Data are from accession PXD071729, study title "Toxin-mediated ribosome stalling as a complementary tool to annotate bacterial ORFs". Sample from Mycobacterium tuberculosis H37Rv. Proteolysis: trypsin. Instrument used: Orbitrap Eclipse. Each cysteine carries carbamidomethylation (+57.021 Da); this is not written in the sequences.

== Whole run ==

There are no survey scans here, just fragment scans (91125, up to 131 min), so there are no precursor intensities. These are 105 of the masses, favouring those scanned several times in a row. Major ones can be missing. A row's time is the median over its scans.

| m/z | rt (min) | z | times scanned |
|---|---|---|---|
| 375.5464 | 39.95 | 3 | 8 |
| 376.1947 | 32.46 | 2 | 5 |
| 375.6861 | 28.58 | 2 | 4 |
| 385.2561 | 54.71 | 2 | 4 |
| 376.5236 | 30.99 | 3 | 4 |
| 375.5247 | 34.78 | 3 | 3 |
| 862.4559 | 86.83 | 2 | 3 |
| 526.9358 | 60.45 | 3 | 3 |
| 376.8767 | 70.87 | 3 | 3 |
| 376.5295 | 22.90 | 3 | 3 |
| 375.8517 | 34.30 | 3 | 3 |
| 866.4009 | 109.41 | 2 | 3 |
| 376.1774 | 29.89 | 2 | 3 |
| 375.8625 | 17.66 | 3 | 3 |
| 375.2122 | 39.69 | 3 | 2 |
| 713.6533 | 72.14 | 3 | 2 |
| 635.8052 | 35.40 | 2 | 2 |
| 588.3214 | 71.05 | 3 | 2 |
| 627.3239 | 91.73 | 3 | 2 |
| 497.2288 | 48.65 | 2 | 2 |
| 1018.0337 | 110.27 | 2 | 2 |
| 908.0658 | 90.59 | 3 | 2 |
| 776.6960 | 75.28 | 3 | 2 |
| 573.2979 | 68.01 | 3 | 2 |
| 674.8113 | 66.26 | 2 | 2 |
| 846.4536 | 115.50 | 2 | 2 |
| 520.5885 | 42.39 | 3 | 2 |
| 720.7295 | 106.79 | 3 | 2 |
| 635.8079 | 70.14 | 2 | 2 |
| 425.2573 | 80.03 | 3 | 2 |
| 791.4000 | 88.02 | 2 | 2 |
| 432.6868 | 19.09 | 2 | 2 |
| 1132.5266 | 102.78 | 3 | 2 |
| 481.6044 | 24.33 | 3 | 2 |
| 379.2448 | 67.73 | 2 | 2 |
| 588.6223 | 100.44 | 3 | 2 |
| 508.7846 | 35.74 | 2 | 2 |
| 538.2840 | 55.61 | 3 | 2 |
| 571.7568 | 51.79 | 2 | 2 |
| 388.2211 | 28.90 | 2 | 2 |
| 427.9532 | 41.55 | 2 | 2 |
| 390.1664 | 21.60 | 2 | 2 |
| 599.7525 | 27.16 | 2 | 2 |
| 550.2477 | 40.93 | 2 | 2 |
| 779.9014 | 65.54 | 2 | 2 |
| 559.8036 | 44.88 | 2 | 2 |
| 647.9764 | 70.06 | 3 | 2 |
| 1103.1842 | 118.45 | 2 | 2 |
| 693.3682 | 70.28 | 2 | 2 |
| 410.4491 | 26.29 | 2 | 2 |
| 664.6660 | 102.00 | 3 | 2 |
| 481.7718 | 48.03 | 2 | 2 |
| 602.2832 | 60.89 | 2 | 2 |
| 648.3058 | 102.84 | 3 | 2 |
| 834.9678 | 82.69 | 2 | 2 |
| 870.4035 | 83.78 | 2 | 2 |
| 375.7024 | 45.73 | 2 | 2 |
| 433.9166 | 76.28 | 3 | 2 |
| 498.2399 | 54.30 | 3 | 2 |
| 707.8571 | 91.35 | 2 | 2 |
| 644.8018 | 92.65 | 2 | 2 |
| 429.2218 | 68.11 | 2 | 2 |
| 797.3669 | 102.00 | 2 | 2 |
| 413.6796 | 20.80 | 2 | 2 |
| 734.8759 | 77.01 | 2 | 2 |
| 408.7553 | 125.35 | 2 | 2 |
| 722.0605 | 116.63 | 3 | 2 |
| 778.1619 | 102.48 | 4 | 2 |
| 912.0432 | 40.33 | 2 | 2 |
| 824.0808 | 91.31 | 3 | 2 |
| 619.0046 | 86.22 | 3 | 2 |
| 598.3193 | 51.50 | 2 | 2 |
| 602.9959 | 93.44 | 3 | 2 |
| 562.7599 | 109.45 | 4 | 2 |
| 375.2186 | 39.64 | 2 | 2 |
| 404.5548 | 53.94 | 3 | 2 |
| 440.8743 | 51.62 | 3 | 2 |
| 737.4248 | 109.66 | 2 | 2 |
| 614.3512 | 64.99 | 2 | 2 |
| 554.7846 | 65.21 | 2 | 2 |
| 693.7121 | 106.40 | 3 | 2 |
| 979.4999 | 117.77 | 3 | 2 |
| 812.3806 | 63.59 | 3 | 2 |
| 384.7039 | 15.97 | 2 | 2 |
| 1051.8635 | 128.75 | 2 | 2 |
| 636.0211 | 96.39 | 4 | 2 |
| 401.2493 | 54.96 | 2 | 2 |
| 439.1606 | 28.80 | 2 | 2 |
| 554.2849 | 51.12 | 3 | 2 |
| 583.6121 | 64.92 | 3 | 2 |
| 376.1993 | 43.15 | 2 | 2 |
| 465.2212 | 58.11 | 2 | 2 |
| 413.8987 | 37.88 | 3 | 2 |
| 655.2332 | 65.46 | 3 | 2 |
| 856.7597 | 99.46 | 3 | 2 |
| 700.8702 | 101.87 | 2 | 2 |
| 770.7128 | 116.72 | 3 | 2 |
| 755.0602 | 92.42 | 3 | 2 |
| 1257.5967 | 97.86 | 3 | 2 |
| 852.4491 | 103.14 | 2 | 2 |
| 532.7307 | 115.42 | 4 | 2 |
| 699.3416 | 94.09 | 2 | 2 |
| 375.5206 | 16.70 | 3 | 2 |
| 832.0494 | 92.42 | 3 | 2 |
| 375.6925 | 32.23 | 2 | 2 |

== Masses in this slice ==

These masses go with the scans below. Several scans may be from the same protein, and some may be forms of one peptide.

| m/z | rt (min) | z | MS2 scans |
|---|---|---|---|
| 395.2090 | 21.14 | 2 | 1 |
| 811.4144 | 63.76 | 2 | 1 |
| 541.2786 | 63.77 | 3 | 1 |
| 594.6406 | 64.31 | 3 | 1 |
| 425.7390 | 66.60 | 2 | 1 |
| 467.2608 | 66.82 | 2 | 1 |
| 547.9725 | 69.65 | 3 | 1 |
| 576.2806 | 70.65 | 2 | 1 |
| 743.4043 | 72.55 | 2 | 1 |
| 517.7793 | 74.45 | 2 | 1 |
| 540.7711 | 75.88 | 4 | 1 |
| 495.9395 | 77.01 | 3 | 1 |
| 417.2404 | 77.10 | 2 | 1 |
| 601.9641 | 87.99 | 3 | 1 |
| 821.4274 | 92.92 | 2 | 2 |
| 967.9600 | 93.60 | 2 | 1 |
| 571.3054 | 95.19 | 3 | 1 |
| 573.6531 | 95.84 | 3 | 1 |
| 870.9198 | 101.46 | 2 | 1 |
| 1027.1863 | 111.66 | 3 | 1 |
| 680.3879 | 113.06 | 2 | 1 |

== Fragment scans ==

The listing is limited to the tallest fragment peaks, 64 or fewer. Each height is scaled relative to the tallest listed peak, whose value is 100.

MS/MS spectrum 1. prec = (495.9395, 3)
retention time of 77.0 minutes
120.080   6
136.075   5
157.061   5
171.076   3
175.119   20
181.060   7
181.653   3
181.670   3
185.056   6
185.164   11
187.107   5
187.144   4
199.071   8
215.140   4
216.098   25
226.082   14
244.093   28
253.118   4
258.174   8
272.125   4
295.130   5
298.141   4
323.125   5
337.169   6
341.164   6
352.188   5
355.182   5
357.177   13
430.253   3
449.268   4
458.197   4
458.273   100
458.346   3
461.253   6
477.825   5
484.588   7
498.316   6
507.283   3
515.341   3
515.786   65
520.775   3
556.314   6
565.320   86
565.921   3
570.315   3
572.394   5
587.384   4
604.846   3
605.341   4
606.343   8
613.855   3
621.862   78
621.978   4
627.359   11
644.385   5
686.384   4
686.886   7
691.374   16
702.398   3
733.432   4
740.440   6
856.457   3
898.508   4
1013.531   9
Best match: NELVDGTIEAIRR (99%)
Protein: Uncharacterized HTH-type transcriptional regulator Rv0472c (Rv0472c, P9WMD9)
Annotation:
mz,ion
175.119,y1 +R
515.341,y4 +AIR
258.174,y4(2+)
644.385,y5 +E
458.273,y8(2+) +GTI
515.786,y9(2+) +D
565.320,y10(2+) +V
621.862,y11(2+) +L
686.384,y12(2+) +E
244.093,b2 +NE
357.177,b3 +L
498.316,y4-NH3
627.359,y5-NH3
740.440,y6-NH3
898.508,y8-NH3
449.268,y8-H2O(2+)
1013.531,y9-NH3
556.314,y10-H2O(2+)
226.082,b2-H2O
216.098,a2
187.144,TI-CO internal
215.140,TI internal
272.125,VDG internal

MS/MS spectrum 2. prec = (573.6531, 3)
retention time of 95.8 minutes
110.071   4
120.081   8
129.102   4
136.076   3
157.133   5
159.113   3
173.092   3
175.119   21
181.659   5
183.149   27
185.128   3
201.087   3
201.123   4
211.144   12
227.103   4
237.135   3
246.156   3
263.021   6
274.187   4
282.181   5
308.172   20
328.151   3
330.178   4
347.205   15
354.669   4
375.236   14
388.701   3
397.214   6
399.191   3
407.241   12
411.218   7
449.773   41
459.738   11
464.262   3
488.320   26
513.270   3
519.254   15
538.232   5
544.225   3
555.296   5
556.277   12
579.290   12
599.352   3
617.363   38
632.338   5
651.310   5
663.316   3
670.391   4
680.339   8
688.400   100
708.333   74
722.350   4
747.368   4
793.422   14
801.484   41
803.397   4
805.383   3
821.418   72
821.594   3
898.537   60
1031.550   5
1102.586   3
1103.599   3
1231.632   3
Best match: AVHVGDELPLAELTVR (99%)
Protein: Protein Rv0786c (Rv0786c, P71839)
Annotation:
mz,ion
175.119,y1 +R
274.187,y2 +V
375.236,y3 +T
488.320,y4 +L
617.363,y5 +E
688.400,y6 +A
801.484,y7 +L
898.537,y8 +P
449.773,y8(2+)
308.172,b3 +AVH
407.241,b4 +V
464.262,b5 +G
579.290,b6 +D
708.333,b7 +E
354.669,b7(2+)
821.418,b8 +L
459.738,b9(2+) +P
1031.550,b10 +L
1102.586,b11 +A
1231.632,b12 +E
599.352,y5-H2O
670.391,y6-H2O
680.339,a7
793.422,a8
157.133,LA-CO internal
173.092,AE-CO internal
183.149,LP-CO internal
185.128,LA internal
201.087,AE internal
201.123,TV internal
211.144,LP internal
237.135,VH internal
282.181,PLA internal
110.071,imm H
1103.599,b11 isotope

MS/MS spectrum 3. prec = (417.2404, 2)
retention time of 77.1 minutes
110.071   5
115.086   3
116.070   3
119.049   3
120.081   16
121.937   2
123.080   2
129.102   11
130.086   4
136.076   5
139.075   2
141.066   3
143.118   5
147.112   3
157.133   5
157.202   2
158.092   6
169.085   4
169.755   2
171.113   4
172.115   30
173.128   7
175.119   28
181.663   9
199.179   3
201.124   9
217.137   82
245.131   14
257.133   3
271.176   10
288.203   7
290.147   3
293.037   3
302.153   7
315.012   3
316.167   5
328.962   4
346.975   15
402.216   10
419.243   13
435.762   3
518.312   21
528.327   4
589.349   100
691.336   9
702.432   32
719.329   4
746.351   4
Best match: MLAVMLR (99%)
Protein: Uncharacterized HTH-type transcriptional regulator Rv0472c (Rv0472c, P9WMD9)
Annotation:
mz,ion
175.119,y1 +R
288.203,y2 +L
419.243,y3 +M
518.312,y4 +V
589.349,y5 +A
702.432,y6 +L
245.131,b2 +ML
316.167,b3 +A
158.092,y1-NH3
271.176,y2-NH3
402.216,y3-NH3
217.137,a2
143.118,AV-CO internal
171.113,AV internal
302.153,AVM internal

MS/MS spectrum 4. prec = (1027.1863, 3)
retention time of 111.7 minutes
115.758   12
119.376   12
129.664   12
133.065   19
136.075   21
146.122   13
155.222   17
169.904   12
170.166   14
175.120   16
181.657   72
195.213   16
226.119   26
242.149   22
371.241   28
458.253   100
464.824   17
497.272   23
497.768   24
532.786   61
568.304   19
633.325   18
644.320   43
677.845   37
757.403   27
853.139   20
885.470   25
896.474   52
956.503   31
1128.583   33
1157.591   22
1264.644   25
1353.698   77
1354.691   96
Best match: LPTLLEDNPAAELYADPQTAAQLGEPWR (90%)
Protein: Protein Rv0786c (Rv0786c, P71839)
Annotation:
mz,ion
175.120,y1 +R
458.253,y3 +PW
644.320,y5 +GE
757.403,y6 +L
885.470,y7 +Q
956.503,y8 +A
1128.583,y10 +TA
1353.698,y12 +PQ
896.474,b8
1264.644,b12
226.119,PQ internal
242.149,QL internal
136.075,imm Y
1354.691,y12 isotope

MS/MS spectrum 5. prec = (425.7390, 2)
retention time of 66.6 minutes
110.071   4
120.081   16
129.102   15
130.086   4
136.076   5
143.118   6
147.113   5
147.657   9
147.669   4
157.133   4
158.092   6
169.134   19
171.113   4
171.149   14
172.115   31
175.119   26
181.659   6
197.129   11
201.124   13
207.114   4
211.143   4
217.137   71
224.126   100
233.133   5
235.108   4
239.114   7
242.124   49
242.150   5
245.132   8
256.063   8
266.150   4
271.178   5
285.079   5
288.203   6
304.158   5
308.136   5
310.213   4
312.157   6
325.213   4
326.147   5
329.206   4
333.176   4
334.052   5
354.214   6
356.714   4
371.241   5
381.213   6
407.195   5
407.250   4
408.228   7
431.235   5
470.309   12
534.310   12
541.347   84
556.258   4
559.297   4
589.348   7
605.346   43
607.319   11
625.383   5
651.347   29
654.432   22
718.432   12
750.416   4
Best match: MLAVM(ox)LR picked at isotope +1 (99%)
Protein: Uncharacterized HTH-type transcriptional regulator Rv0472c (Rv0472c, P9WMD9)
Annotation:
mz,ion
175.119,y1 +R
288.203,y2 +L
534.310,y4 +VM(ox)
605.346,y5 +A
718.432,y6 +L
245.132,b2 +ML
158.092,y1-NH3
271.178,y2-NH3
371.241,y3-CH4SO
470.309,y4-CH4SO
541.347,y5-CH4SO
654.432,y6-CH4SO
217.137,a2
431.235,LAVM(ox) internal

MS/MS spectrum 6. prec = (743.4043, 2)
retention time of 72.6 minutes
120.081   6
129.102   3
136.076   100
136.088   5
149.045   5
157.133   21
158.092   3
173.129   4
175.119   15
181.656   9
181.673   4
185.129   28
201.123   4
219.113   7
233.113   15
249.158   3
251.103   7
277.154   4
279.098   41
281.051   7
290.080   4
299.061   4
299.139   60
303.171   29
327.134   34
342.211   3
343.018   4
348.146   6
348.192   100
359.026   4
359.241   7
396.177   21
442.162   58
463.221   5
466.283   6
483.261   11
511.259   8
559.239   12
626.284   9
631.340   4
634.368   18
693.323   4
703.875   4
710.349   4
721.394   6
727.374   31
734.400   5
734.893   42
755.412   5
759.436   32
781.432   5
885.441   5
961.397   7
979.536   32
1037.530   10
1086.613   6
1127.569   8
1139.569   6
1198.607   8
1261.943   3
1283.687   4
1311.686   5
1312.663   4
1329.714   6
Best match: RNELVDGTIEAIR (99%)
Protein: Uncharacterized HTH-type transcriptional regulator Rv0472c (Rv0472c, P9WMD9)
Annotation:
mz,ion
175.119,y1 +R
359.241,y3 +AI
759.436,y7
1086.613,y10 +LVD
727.374,b6
885.441,b8 +GT
1127.569,b10 +IE
1198.607,b11 +A
1311.686,b12 +I
158.092,y1-NH3
342.211,y3-NH3
1312.663,y12-NH3
710.349,b6-NH3
1283.687,a12
734.400,precursor-H2O(2+)
734.893,precursor-NH3(2+)

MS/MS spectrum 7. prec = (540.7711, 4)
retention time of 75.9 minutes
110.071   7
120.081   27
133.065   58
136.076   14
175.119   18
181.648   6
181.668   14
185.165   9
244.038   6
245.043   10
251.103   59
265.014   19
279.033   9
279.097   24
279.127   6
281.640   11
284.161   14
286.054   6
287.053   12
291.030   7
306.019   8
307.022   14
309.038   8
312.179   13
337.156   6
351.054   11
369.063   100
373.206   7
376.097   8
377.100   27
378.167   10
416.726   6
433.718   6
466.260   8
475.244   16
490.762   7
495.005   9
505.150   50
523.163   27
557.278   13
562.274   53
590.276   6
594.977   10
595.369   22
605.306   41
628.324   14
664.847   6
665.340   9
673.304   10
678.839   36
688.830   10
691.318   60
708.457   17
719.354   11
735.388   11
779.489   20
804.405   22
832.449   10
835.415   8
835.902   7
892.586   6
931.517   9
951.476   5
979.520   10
Best match: DYVLHRPGAAEFLESYHR (99%)
Protein: Nucleotide-binding protein Rv1421 (Rv1421, P9WFQ3)
Annotation:
mz,ion
175.119,y1 +R
312.179,y2 +H
475.244,y3 +Y
562.274,y4 +S
281.640,y4(2+)
691.318,y5 +E
804.405,y6 +L
951.476,y7 +F
688.830,y12(2+)
835.415,y14(2+) +HR
557.278,y14(3+)
594.977,y15(3+) +L
279.097,b2 +DY
378.167,b3 +V
605.306,b11(2+)
678.839,b12(2+) +F
735.388,b13(2+) +L
673.304,y5-H2O
337.156,y5-H2O(2+)
251.103,a2
110.071,imm H
120.081,imm F
136.076,imm Y

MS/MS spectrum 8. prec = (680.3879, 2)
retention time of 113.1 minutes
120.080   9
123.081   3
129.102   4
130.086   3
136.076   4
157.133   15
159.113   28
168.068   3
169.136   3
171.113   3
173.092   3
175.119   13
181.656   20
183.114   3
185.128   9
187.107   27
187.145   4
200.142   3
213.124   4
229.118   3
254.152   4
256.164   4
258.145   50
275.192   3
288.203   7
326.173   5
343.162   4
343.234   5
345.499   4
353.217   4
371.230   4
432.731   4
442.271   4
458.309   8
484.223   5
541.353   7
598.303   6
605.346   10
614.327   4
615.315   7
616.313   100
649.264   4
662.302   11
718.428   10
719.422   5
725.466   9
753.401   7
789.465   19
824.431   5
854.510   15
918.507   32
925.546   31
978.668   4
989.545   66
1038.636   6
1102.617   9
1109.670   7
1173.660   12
Best match: SVAIAEALM(ox)GLLR (99%)
Protein: Nucleotide-binding protein Rv1421 (Rv1421, P9WFQ3)
Annotation:
mz,ion
175.119,y1 +R
288.203,y2 +L
458.309,y4 +GL
605.346,y5 +M(ox)
718.428,y6 +L
789.465,y7 +A
918.507,y8 +E
989.545,y9 +A
1173.660,y11 +AI
187.107,b2 +SV
258.145,b3 +A
371.230,b4 +I
725.466,y7-CH4SO
854.510,y8-CH4SO
925.546,y9-CH4SO
1038.636,y10-CH4SO
1109.670,y11-CH4SO
353.217,b4-H2O
159.113,a2
343.234,a4
157.133,AI-CO internal
171.113,VA internal
185.128,AI internal
256.164,AIA internal

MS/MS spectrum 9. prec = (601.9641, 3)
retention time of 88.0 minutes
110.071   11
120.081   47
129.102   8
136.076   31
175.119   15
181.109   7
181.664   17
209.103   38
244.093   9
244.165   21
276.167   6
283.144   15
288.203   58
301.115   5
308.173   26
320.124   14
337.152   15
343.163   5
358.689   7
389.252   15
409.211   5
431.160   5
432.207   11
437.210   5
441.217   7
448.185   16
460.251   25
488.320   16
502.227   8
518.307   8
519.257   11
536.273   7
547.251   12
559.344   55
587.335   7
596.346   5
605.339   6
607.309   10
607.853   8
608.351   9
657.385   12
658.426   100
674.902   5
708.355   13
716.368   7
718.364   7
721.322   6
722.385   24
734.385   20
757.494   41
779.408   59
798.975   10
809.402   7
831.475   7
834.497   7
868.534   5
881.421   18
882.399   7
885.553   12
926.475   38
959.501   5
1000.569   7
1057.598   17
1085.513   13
Best match: YFVDKNDLTTAVMMR (99%)
Protein: Uncharacterized HTH-type transcriptional regulator Rv0472c (Rv0472c, P9WMD9)
Annotation:
mz,ion
175.119,y1 +R
536.273,y4 +VMM
607.309,y5 +A
708.355,y6 +T
809.402,y7 +T
519.257,y9(2+) +DL
882.399,b7
283.144,a2
120.081,imm F
136.076,imm Y
Probably mixed in: FGDQVVAVLTR (2+, m/z 602.84): y2 276.167, b3 320.124, y3 389.252, b4 448.185, y4 488.320, b5 547.251, y6 658.426, y7 757.494, y8 885.553, y10 1057.598

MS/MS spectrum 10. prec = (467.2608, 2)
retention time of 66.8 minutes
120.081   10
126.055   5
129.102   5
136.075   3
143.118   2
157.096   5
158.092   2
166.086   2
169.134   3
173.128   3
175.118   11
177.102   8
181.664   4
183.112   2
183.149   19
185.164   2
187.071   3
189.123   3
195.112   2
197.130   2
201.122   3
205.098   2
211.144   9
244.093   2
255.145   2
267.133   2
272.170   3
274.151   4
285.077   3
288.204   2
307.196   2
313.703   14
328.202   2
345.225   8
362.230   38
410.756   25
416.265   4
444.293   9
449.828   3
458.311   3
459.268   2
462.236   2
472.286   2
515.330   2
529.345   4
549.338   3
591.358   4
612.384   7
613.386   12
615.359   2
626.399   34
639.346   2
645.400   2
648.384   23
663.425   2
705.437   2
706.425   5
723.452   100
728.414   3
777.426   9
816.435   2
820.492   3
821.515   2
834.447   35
Best match: VGEGFVGLR (99%)
Protein: Conserved protein (Rv3510c, I6Y3Q7)
Annotation:
mz,ion
175.118,y1 +R
288.204,y2 +L
345.225,y3 +G
444.293,y4 +V
591.358,y5 +F
648.384,y6 +G
777.426,y7 +E
834.447,y8 +G
157.096,b2 +VG
158.092,y1-NH3
328.202,y3-NH3
816.435,y8-H2O
129.102,a2
244.093,GEG internal
120.081,imm F
Probably mixed in: LPPPAAVLR (2+, m/z 467.30): b2 211.144, y4 458.311, y5 529.345, y6 626.399, y7 723.452

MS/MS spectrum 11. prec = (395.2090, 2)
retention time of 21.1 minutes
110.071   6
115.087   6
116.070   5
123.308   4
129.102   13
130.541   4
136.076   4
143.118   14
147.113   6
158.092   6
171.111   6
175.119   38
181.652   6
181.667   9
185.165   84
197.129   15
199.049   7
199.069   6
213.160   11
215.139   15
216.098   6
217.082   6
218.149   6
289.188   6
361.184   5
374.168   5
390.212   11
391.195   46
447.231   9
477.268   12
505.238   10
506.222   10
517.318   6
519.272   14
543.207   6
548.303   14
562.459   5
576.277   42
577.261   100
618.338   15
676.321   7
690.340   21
Best match: VIADSER (99%)
Protein: Uncharacterized HTH-type transcriptional regulator Rv0472c (Rv0472c, P9WMD9)
Annotation:
mz,ion
175.119,y1 +R
391.195,y3 +SE
506.222,y4 +D
577.261,y5 +A
690.340,y6 +I
213.160,b2 +VI
158.092,y1-NH3
374.168,y3-NH3
185.165,a2
217.082,SE internal

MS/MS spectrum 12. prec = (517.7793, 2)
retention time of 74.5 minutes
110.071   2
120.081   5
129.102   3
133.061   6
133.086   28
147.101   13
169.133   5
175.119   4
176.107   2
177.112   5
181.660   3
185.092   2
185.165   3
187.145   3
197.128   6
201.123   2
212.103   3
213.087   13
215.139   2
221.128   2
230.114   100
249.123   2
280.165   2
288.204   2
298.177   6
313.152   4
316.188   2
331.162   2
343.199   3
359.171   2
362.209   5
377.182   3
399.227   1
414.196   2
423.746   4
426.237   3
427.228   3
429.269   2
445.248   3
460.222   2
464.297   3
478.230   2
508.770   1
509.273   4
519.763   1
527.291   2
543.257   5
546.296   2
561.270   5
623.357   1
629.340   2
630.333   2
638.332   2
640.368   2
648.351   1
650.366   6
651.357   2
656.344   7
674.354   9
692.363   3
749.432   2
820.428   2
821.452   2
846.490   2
Best match: FTQTTLIPN (99%)
Protein: Uncharacterized HTH-type transcriptional regulator Rv0472c (Rv0472c, P9WMD9)
Annotation:
mz,ion
133.061,y1 +N
230.114,y2 +P
343.199,y3 +I
249.123,b2 +FT
377.182,b3 +Q
478.230,b4 +T
692.363,b6 +TL
212.103,y2-H2O
213.087,y2-NH3
640.368,y6-H2O
359.171,b3-H2O
460.222,b4-H2O
561.270,b5-H2O
674.354,b6-H2O
221.128,a2
508.770,precursor-H2O(2+)
187.145,TL-CO internal
197.128,TL-H2O internal
215.139,TL internal
298.177,TTL-H2O internal
313.152,TQT-H2O internal
316.188,TTL internal
331.162,TQT internal
429.269,TTLI internal
120.081,imm F

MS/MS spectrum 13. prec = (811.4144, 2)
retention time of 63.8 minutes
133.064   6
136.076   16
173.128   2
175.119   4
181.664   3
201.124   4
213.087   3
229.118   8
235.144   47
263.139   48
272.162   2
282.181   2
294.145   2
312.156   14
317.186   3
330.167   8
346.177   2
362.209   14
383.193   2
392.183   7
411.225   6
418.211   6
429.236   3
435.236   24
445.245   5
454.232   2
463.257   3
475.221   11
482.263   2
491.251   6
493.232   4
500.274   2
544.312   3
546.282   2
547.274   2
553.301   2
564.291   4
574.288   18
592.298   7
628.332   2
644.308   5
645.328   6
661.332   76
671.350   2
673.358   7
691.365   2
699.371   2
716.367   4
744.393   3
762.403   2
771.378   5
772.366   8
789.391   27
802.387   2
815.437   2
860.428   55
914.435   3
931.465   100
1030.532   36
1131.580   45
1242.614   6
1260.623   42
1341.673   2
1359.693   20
Best match: VYVETVAAQPEPYR (99%)
Protein: Uncharacterized HTH-type transcriptional regulator Rv0472c (Rv0472c, P9WMD9)
Annotation:
mz,ion
175.119,y1 +R
435.236,y3 +PY
661.332,y5 +PE
789.391,y6 +Q
860.428,y7 +A
931.465,y8 +A
1030.532,y9 +V
1131.580,y10 +T
1260.623,y11 +E
1359.693,y12 +V
263.139,b2 +VY
362.209,b3 +V
491.251,b4 +E
592.298,b5 +T
691.365,b6 +V
762.403,b7 +A
418.211,y3-NH3
644.308,y5-NH3
771.378,y6-H2O
772.366,y6-NH3
914.435,y8-NH3
1242.614,y11-H2O
1341.673,y12-H2O
671.350,y12-H2O(2+)
574.288,b5-H2O
673.358,b6-H2O
744.393,b7-H2O
815.437,b8-H2O
235.144,a2
463.257,a4
173.128,TV-CO internal
201.124,TV internal
229.118,VE internal
272.162,TVA internal
312.156,VET-H2O internal
330.167,VET internal
392.183,YVE internal
429.236,VETV internal
493.232,YVET internal
136.076,imm Y

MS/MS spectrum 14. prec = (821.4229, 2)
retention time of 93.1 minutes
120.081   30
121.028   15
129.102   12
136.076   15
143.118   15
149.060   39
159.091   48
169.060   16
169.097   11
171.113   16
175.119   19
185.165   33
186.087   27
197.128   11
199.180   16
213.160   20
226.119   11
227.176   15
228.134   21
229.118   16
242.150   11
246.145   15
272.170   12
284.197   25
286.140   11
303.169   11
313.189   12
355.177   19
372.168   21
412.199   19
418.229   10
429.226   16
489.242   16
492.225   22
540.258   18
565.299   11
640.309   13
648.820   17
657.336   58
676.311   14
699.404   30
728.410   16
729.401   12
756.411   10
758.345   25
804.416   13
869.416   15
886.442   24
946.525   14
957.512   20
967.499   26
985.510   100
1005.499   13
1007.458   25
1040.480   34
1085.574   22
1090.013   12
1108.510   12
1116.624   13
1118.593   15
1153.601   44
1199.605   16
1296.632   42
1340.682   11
Best match: EQPHPSPIVPAWGQV (99%)
Protein: Uncharacterized HTH-type transcriptional regulator Rv0472c (Rv0472c, P9WMD9)
Annotation:
mz,ion
246.145,y2 +QV
303.169,y3 +G
489.242,y4 +W
657.336,y6 +PA
756.411,y7 +V
492.225,b4
676.311,b6 +PS
886.442,b8 +PI
985.510,b9 +V
1153.601,b11 +PA
228.134,y2-H2O
229.118,y2-NH3
286.140,y3-NH3
640.309,y6-NH3
869.416,b8-NH3
967.499,b9-H2O
957.512,a9
355.177,PAW internal
372.168,WGQ internal
412.199,PAWG internal
540.258,PAWGQ internal
159.091,imm W

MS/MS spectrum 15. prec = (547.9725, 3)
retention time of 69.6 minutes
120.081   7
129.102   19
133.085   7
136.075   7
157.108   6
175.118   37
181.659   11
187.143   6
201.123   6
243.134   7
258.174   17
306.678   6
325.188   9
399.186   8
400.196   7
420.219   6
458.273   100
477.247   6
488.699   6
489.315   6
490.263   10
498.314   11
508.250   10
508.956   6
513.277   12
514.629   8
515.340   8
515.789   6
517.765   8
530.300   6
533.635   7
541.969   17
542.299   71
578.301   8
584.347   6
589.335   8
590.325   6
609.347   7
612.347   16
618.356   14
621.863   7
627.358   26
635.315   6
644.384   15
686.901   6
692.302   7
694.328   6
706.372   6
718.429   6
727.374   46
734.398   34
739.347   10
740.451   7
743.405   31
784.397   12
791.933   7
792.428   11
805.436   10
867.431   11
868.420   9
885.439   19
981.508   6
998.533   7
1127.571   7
Relative to scan 1, the neutral mass is about 156.10 Da heavier. Recurring here: scan 1's y1, y4, y4(2+), y5, y8(2+), y9(2+) and y11(2+). Shifted by that mass: that scan's b2 to 400.196 (b3 here), b3 to 513.277 (b4 here).
Best match: RNELVDGTIEAIRR (99%)
Protein: Uncharacterized HTH-type transcriptional regulator Rv0472c (Rv0472c, P9WMD9)
Annotation:
mz,ion
175.118,y1 +R
515.340,y4 +AIR
258.174,y4(2+)
644.384,y5 +E
458.273,y8(2+) +GTI
515.789,y9(2+) +D
621.863,y11(2+) +LV
743.405,y13(2+) +NE
400.196,b3 +RNE
513.277,b4 +L
612.347,b5 +V
306.678,b5(2+)
727.374,b6 +D
784.397,b7 +G
885.439,b8 +T
998.533,b9 +I
1127.571,b10 +E
734.398,b13(2+) +AIR
157.108,y1-H2O
498.314,y4-NH3
627.358,y5-NH3
740.451,y6-NH3
867.431,b8-H2O
868.420,b8-NH3
981.508,b9-NH3
541.969,precursor-H2O(3+)
542.299,precursor-NH3(3+)
243.134,EL internal

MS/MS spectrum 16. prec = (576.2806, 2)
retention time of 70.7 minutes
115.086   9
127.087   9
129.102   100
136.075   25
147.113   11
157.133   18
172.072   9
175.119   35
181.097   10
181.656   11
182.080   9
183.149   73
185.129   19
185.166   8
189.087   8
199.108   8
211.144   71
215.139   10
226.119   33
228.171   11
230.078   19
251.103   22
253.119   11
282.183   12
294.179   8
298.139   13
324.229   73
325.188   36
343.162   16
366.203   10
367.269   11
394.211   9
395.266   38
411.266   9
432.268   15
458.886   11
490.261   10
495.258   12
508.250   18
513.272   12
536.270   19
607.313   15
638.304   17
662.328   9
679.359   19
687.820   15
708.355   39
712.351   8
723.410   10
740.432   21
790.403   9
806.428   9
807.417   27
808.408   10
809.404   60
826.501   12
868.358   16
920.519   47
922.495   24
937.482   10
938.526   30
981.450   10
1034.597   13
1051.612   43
Compared with scan 9, this peptide measures about 652.32 Da lighter. Recurring here: that scan's y1, y4, y5, y6 and y7. Moved by the same mass: that scan's b7 to 230.078 (b2 here).
Best match: NDLTTAVMMR (99%)
Protein: Uncharacterized HTH-type transcriptional regulator Rv0472c (Rv0472c, P9WMD9)
Annotation:
mz,ion
175.119,y1 +R
536.270,y4 +VMM
607.313,y5 +A
708.355,y6 +T
809.404,y7 +T
922.495,y8 +L
230.078,b2 +ND
343.162,b3 +L

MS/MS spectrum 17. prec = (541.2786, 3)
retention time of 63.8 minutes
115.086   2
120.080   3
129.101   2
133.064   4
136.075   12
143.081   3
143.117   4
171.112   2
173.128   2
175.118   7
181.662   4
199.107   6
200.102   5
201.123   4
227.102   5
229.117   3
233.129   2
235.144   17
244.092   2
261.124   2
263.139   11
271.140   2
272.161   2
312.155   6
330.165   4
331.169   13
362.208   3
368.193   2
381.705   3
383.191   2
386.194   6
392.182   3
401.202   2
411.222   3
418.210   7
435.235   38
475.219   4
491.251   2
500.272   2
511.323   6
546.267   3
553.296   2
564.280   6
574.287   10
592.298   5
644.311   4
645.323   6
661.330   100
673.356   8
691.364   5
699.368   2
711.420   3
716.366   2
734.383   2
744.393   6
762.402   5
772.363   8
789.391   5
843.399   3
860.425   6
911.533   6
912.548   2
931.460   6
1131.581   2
The same neutral mass as scan 13, in a different charge state and at about the same time. The peaks in common include scan 13's b7, y1, y3, y5, y6, y7, y8 and y10.
Best match: VYVETVAAQPEPYR (99%)
Protein: Uncharacterized HTH-type transcriptional regulator Rv0472c (Rv0472c, P9WMD9)
Annotation:
mz,ion
175.118,y1 +R
435.235,y3 +PY
564.280,y4 +E
661.330,y5 +P
331.169,y5(2+)
789.391,y6 +Q
860.425,y7 +A
931.460,y8 +A
1131.581,y10 +TV
263.139,b2 +VY
362.208,b3 +V
491.251,b4 +E
592.298,b5 +T
691.364,b6 +V
762.402,b7 +A
418.210,y3-NH3
546.267,y4-H2O
644.311,y5-NH3
772.363,y6-NH3
386.194,y6-H2O(2+)
843.399,y7-NH3
574.287,b5-H2O
673.356,b6-H2O
744.393,b7-H2O
235.144,a2
115.086,AA-CO internal
143.081,AA internal
143.117,VA-CO internal
171.112,VA internal
173.128,TV-CO internal
199.107,PE-CO internal
200.102,AQ internal
201.123,TV internal
227.102,PE internal
229.117,VE internal
233.129,PY-CO internal
261.124,PY internal
271.140,AAQ internal
272.161,TVA internal
312.155,VET-H2O internal
330.165,VET internal
368.193,AAQP internal
392.182,YVE internal
401.202,ETVA internal
136.075,imm Y

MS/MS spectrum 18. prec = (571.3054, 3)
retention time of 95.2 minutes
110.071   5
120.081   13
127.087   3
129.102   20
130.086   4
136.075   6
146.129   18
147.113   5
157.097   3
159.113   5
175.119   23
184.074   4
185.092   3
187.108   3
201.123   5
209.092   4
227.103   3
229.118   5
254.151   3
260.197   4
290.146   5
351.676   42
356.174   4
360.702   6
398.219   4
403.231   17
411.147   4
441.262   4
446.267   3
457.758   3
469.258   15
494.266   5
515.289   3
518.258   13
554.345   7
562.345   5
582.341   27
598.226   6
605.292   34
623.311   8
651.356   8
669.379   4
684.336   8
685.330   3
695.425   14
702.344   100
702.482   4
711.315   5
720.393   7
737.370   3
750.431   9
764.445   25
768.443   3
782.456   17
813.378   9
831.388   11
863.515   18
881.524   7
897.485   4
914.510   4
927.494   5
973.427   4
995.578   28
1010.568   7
Best match: IAFHLLSVEPSDIDR (99%)
Protein: Recombination protein RecR (recR, P9WHI3)
Annotation:
mz,ion
175.119,y1 +R
290.146,y2 +D
403.231,y3 +I
518.258,y4 +D
605.292,y5 +S
702.344,y6 +P
351.676,y6(2+)
831.388,y7 +E
469.258,b4
582.341,b5 +L
695.425,b6 +L
782.456,b7 +S
881.524,b8 +V
441.262,b8(2+)
1010.568,b9 +E
684.336,y6-H2O
813.378,y7-H2O
764.445,b7-H2O
863.515,b8-H2O
554.345,a5
157.097,PS-CO internal
159.113,SV-CO internal
185.092,PS internal
187.108,SV internal
201.123,LS internal
209.092,EP-H2O internal
227.103,EP internal
229.118,VE internal
356.174,AFH internal
398.219,FHL internal
110.071,imm H
120.081,imm F

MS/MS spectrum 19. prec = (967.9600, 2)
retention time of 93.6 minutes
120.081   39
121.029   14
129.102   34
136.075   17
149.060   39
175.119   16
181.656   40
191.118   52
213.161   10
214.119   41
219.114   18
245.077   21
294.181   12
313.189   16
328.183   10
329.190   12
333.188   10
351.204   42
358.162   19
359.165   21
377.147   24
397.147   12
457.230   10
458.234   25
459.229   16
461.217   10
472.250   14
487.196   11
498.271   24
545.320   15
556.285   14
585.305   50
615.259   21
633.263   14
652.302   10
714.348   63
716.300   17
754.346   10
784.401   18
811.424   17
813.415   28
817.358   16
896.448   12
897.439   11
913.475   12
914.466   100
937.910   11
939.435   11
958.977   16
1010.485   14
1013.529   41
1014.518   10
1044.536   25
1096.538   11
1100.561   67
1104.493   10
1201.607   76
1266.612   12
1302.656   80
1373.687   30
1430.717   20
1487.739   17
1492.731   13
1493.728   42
Best match: AFGGDGGATTSVTVESFGFK (99%)
Protein: Nucleotide-binding protein Rv1421 (Rv1421, P9WFQ3)
Annotation:
mz,ion
294.181,y2 +FK
351.204,y3 +G
498.271,y4 +F
585.305,y5 +S
714.348,y6 +E
813.415,y7 +V
914.466,y8 +T
1013.529,y9 +V
1100.561,y10 +S
1201.607,y11 +T
1302.656,y12 +T
1373.687,y13 +A
1430.717,y14 +G
1487.739,y15 +G
219.114,b2 +AF
633.263,b8
129.102,y1-H2O
896.448,y8-H2O
897.439,y8-NH3
487.196,b6-H2O
615.259,b8-H2O
716.300,b9-H2O
817.358,b10-H2O
1104.493,b13-H2O
191.118,a2
377.147,FGGD internal
120.081,imm F
Probably mixed in: VNVKPQVDLWTFGDTGR (2+, m/z 966.50): y1 175.119, b2 214.119, b3 313.189, y3 333.188, y6 652.302, y8 939.435, y11 1266.612

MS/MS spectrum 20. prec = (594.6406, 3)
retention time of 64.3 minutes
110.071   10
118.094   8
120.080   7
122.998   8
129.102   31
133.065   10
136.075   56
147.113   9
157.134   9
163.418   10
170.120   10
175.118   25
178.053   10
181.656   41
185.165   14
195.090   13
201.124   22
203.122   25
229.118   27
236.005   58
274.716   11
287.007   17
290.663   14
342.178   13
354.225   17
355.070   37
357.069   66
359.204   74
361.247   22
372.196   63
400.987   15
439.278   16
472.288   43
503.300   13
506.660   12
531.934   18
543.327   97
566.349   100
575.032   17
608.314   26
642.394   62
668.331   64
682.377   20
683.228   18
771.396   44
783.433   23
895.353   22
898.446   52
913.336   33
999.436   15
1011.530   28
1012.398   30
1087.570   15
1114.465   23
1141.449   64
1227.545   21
Best match: KHENVYIDTSAYTIK (99%)
Protein: Conserved protein (Rv3510c, I6Y3Q7)
Annotation:
mz,ion
147.113,y1 +K
361.247,y3 +TI
682.377,y6 +SAY
783.433,y7 +T
898.446,y8 +D
1011.530,y9 +I
608.314,b5
129.102,y1-H2O
110.071,imm H
136.075,imm Y

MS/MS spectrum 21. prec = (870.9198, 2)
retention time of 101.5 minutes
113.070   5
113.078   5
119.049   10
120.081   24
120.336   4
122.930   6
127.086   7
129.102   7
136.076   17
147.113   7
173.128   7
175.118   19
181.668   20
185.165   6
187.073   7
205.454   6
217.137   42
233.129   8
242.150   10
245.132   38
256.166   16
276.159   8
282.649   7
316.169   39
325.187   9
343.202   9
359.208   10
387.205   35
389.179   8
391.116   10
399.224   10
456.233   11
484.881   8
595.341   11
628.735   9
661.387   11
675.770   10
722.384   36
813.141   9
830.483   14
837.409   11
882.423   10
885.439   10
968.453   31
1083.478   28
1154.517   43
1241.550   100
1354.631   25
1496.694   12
Best match: MIAALSADMDGFELTR (99%)
Protein: Uncharacterized HTH-type transcriptional regulator Rv0472c (Rv0472c, P9WMD9)
Annotation:
mz,ion
175.118,y1 +R
722.384,y6
837.409,y7 +D
968.453,y8 +M
1083.478,y9 +D
1154.517,y10 +A
1241.550,y11 +S
1354.631,y12 +L
1496.694,y14 +AA
245.132,b2 +MI
316.169,b3 +A
387.205,b4 +A
217.137,a2
359.208,a4
187.073,AD internal
256.166,IAA internal
120.081,imm F

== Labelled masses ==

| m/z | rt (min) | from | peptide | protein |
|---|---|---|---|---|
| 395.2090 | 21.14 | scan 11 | VIADSER | Rv0472c |
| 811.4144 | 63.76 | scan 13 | VYVETVAAQPEPYR | Rv0472c |
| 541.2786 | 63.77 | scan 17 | VYVETVAAQPEPYR | Rv0472c |
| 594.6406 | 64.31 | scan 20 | KHENVYIDTSAYTIK | Conserved protein (I6Y3Q7) |
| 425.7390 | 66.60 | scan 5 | MLAVM(ox)LR picked at isotope +1 | Rv0472c |
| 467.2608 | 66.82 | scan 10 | VGEGFVGLR | Conserved protein (I6Y3Q7) |
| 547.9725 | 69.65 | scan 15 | RNELVDGTIEAIRR | Rv0472c |
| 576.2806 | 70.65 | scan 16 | NDLTTAVMMR | Rv0472c |
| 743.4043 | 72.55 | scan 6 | RNELVDGTIEAIR | Rv0472c |
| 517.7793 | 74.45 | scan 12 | FTQTTLIPN | Rv0472c |
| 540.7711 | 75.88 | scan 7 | DYVLHRPGAAEFLESYHR | Rv1421 |
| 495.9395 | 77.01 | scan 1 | NELVDGTIEAIRR | Rv0472c |
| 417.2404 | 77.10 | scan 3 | MLAVMLR | Rv0472c |
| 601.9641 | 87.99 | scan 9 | YFVDKNDLTTAVMMR | Rv0472c |
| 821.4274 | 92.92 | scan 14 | EQPHPSPIVPAWGQV | Rv0472c |
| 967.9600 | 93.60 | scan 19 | AFGGDGGATTSVTVESFGFK | Rv1421 |
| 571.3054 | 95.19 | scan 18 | IAFHLLSVEPSDIDR | recR |
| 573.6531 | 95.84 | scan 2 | AVHVGDELPLAELTVR | Rv0786c |
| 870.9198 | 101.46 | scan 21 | MIAALSADMDGFELTR | Rv0472c |
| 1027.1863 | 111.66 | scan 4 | LPTLLEDNPAAELYADPQTAAQLGEPWR | Rv0786c |
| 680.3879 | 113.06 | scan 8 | SVAIAEALM(ox)GLLR | Rv1421 |

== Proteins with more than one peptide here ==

- Scans 1, 3, 5, 6, 9, 11, 12, 13, 14, 15, 16, 17 and 21: 11 peptides of Uncharacterized HTH-type transcriptional regulator Rv0472c (Rv0472c, P9WMD9). These scans cover residues 27-40, 64-103, 108-121, 134-140, 145-151 and 220-234 of its 234 residues.
- Scans 2 and 4: 2 peptides of Protein Rv0786c (Rv0786c, P71839). These scans cover residues 55-98 of its 212 residues.
- Scans 7, 8 and 19: 3 peptides of Nucleotide-binding protein Rv1421 (Rv1421, P9WFQ3). These scans cover residues 169-188, 225-242 and 272-284 of its 301 residues.
- Scans 10 and 20: 2 peptides of Conserved protein (Rv3510c, I6Y3Q7). These scans cover residues 105-113 and 195-209 of its 278 residues.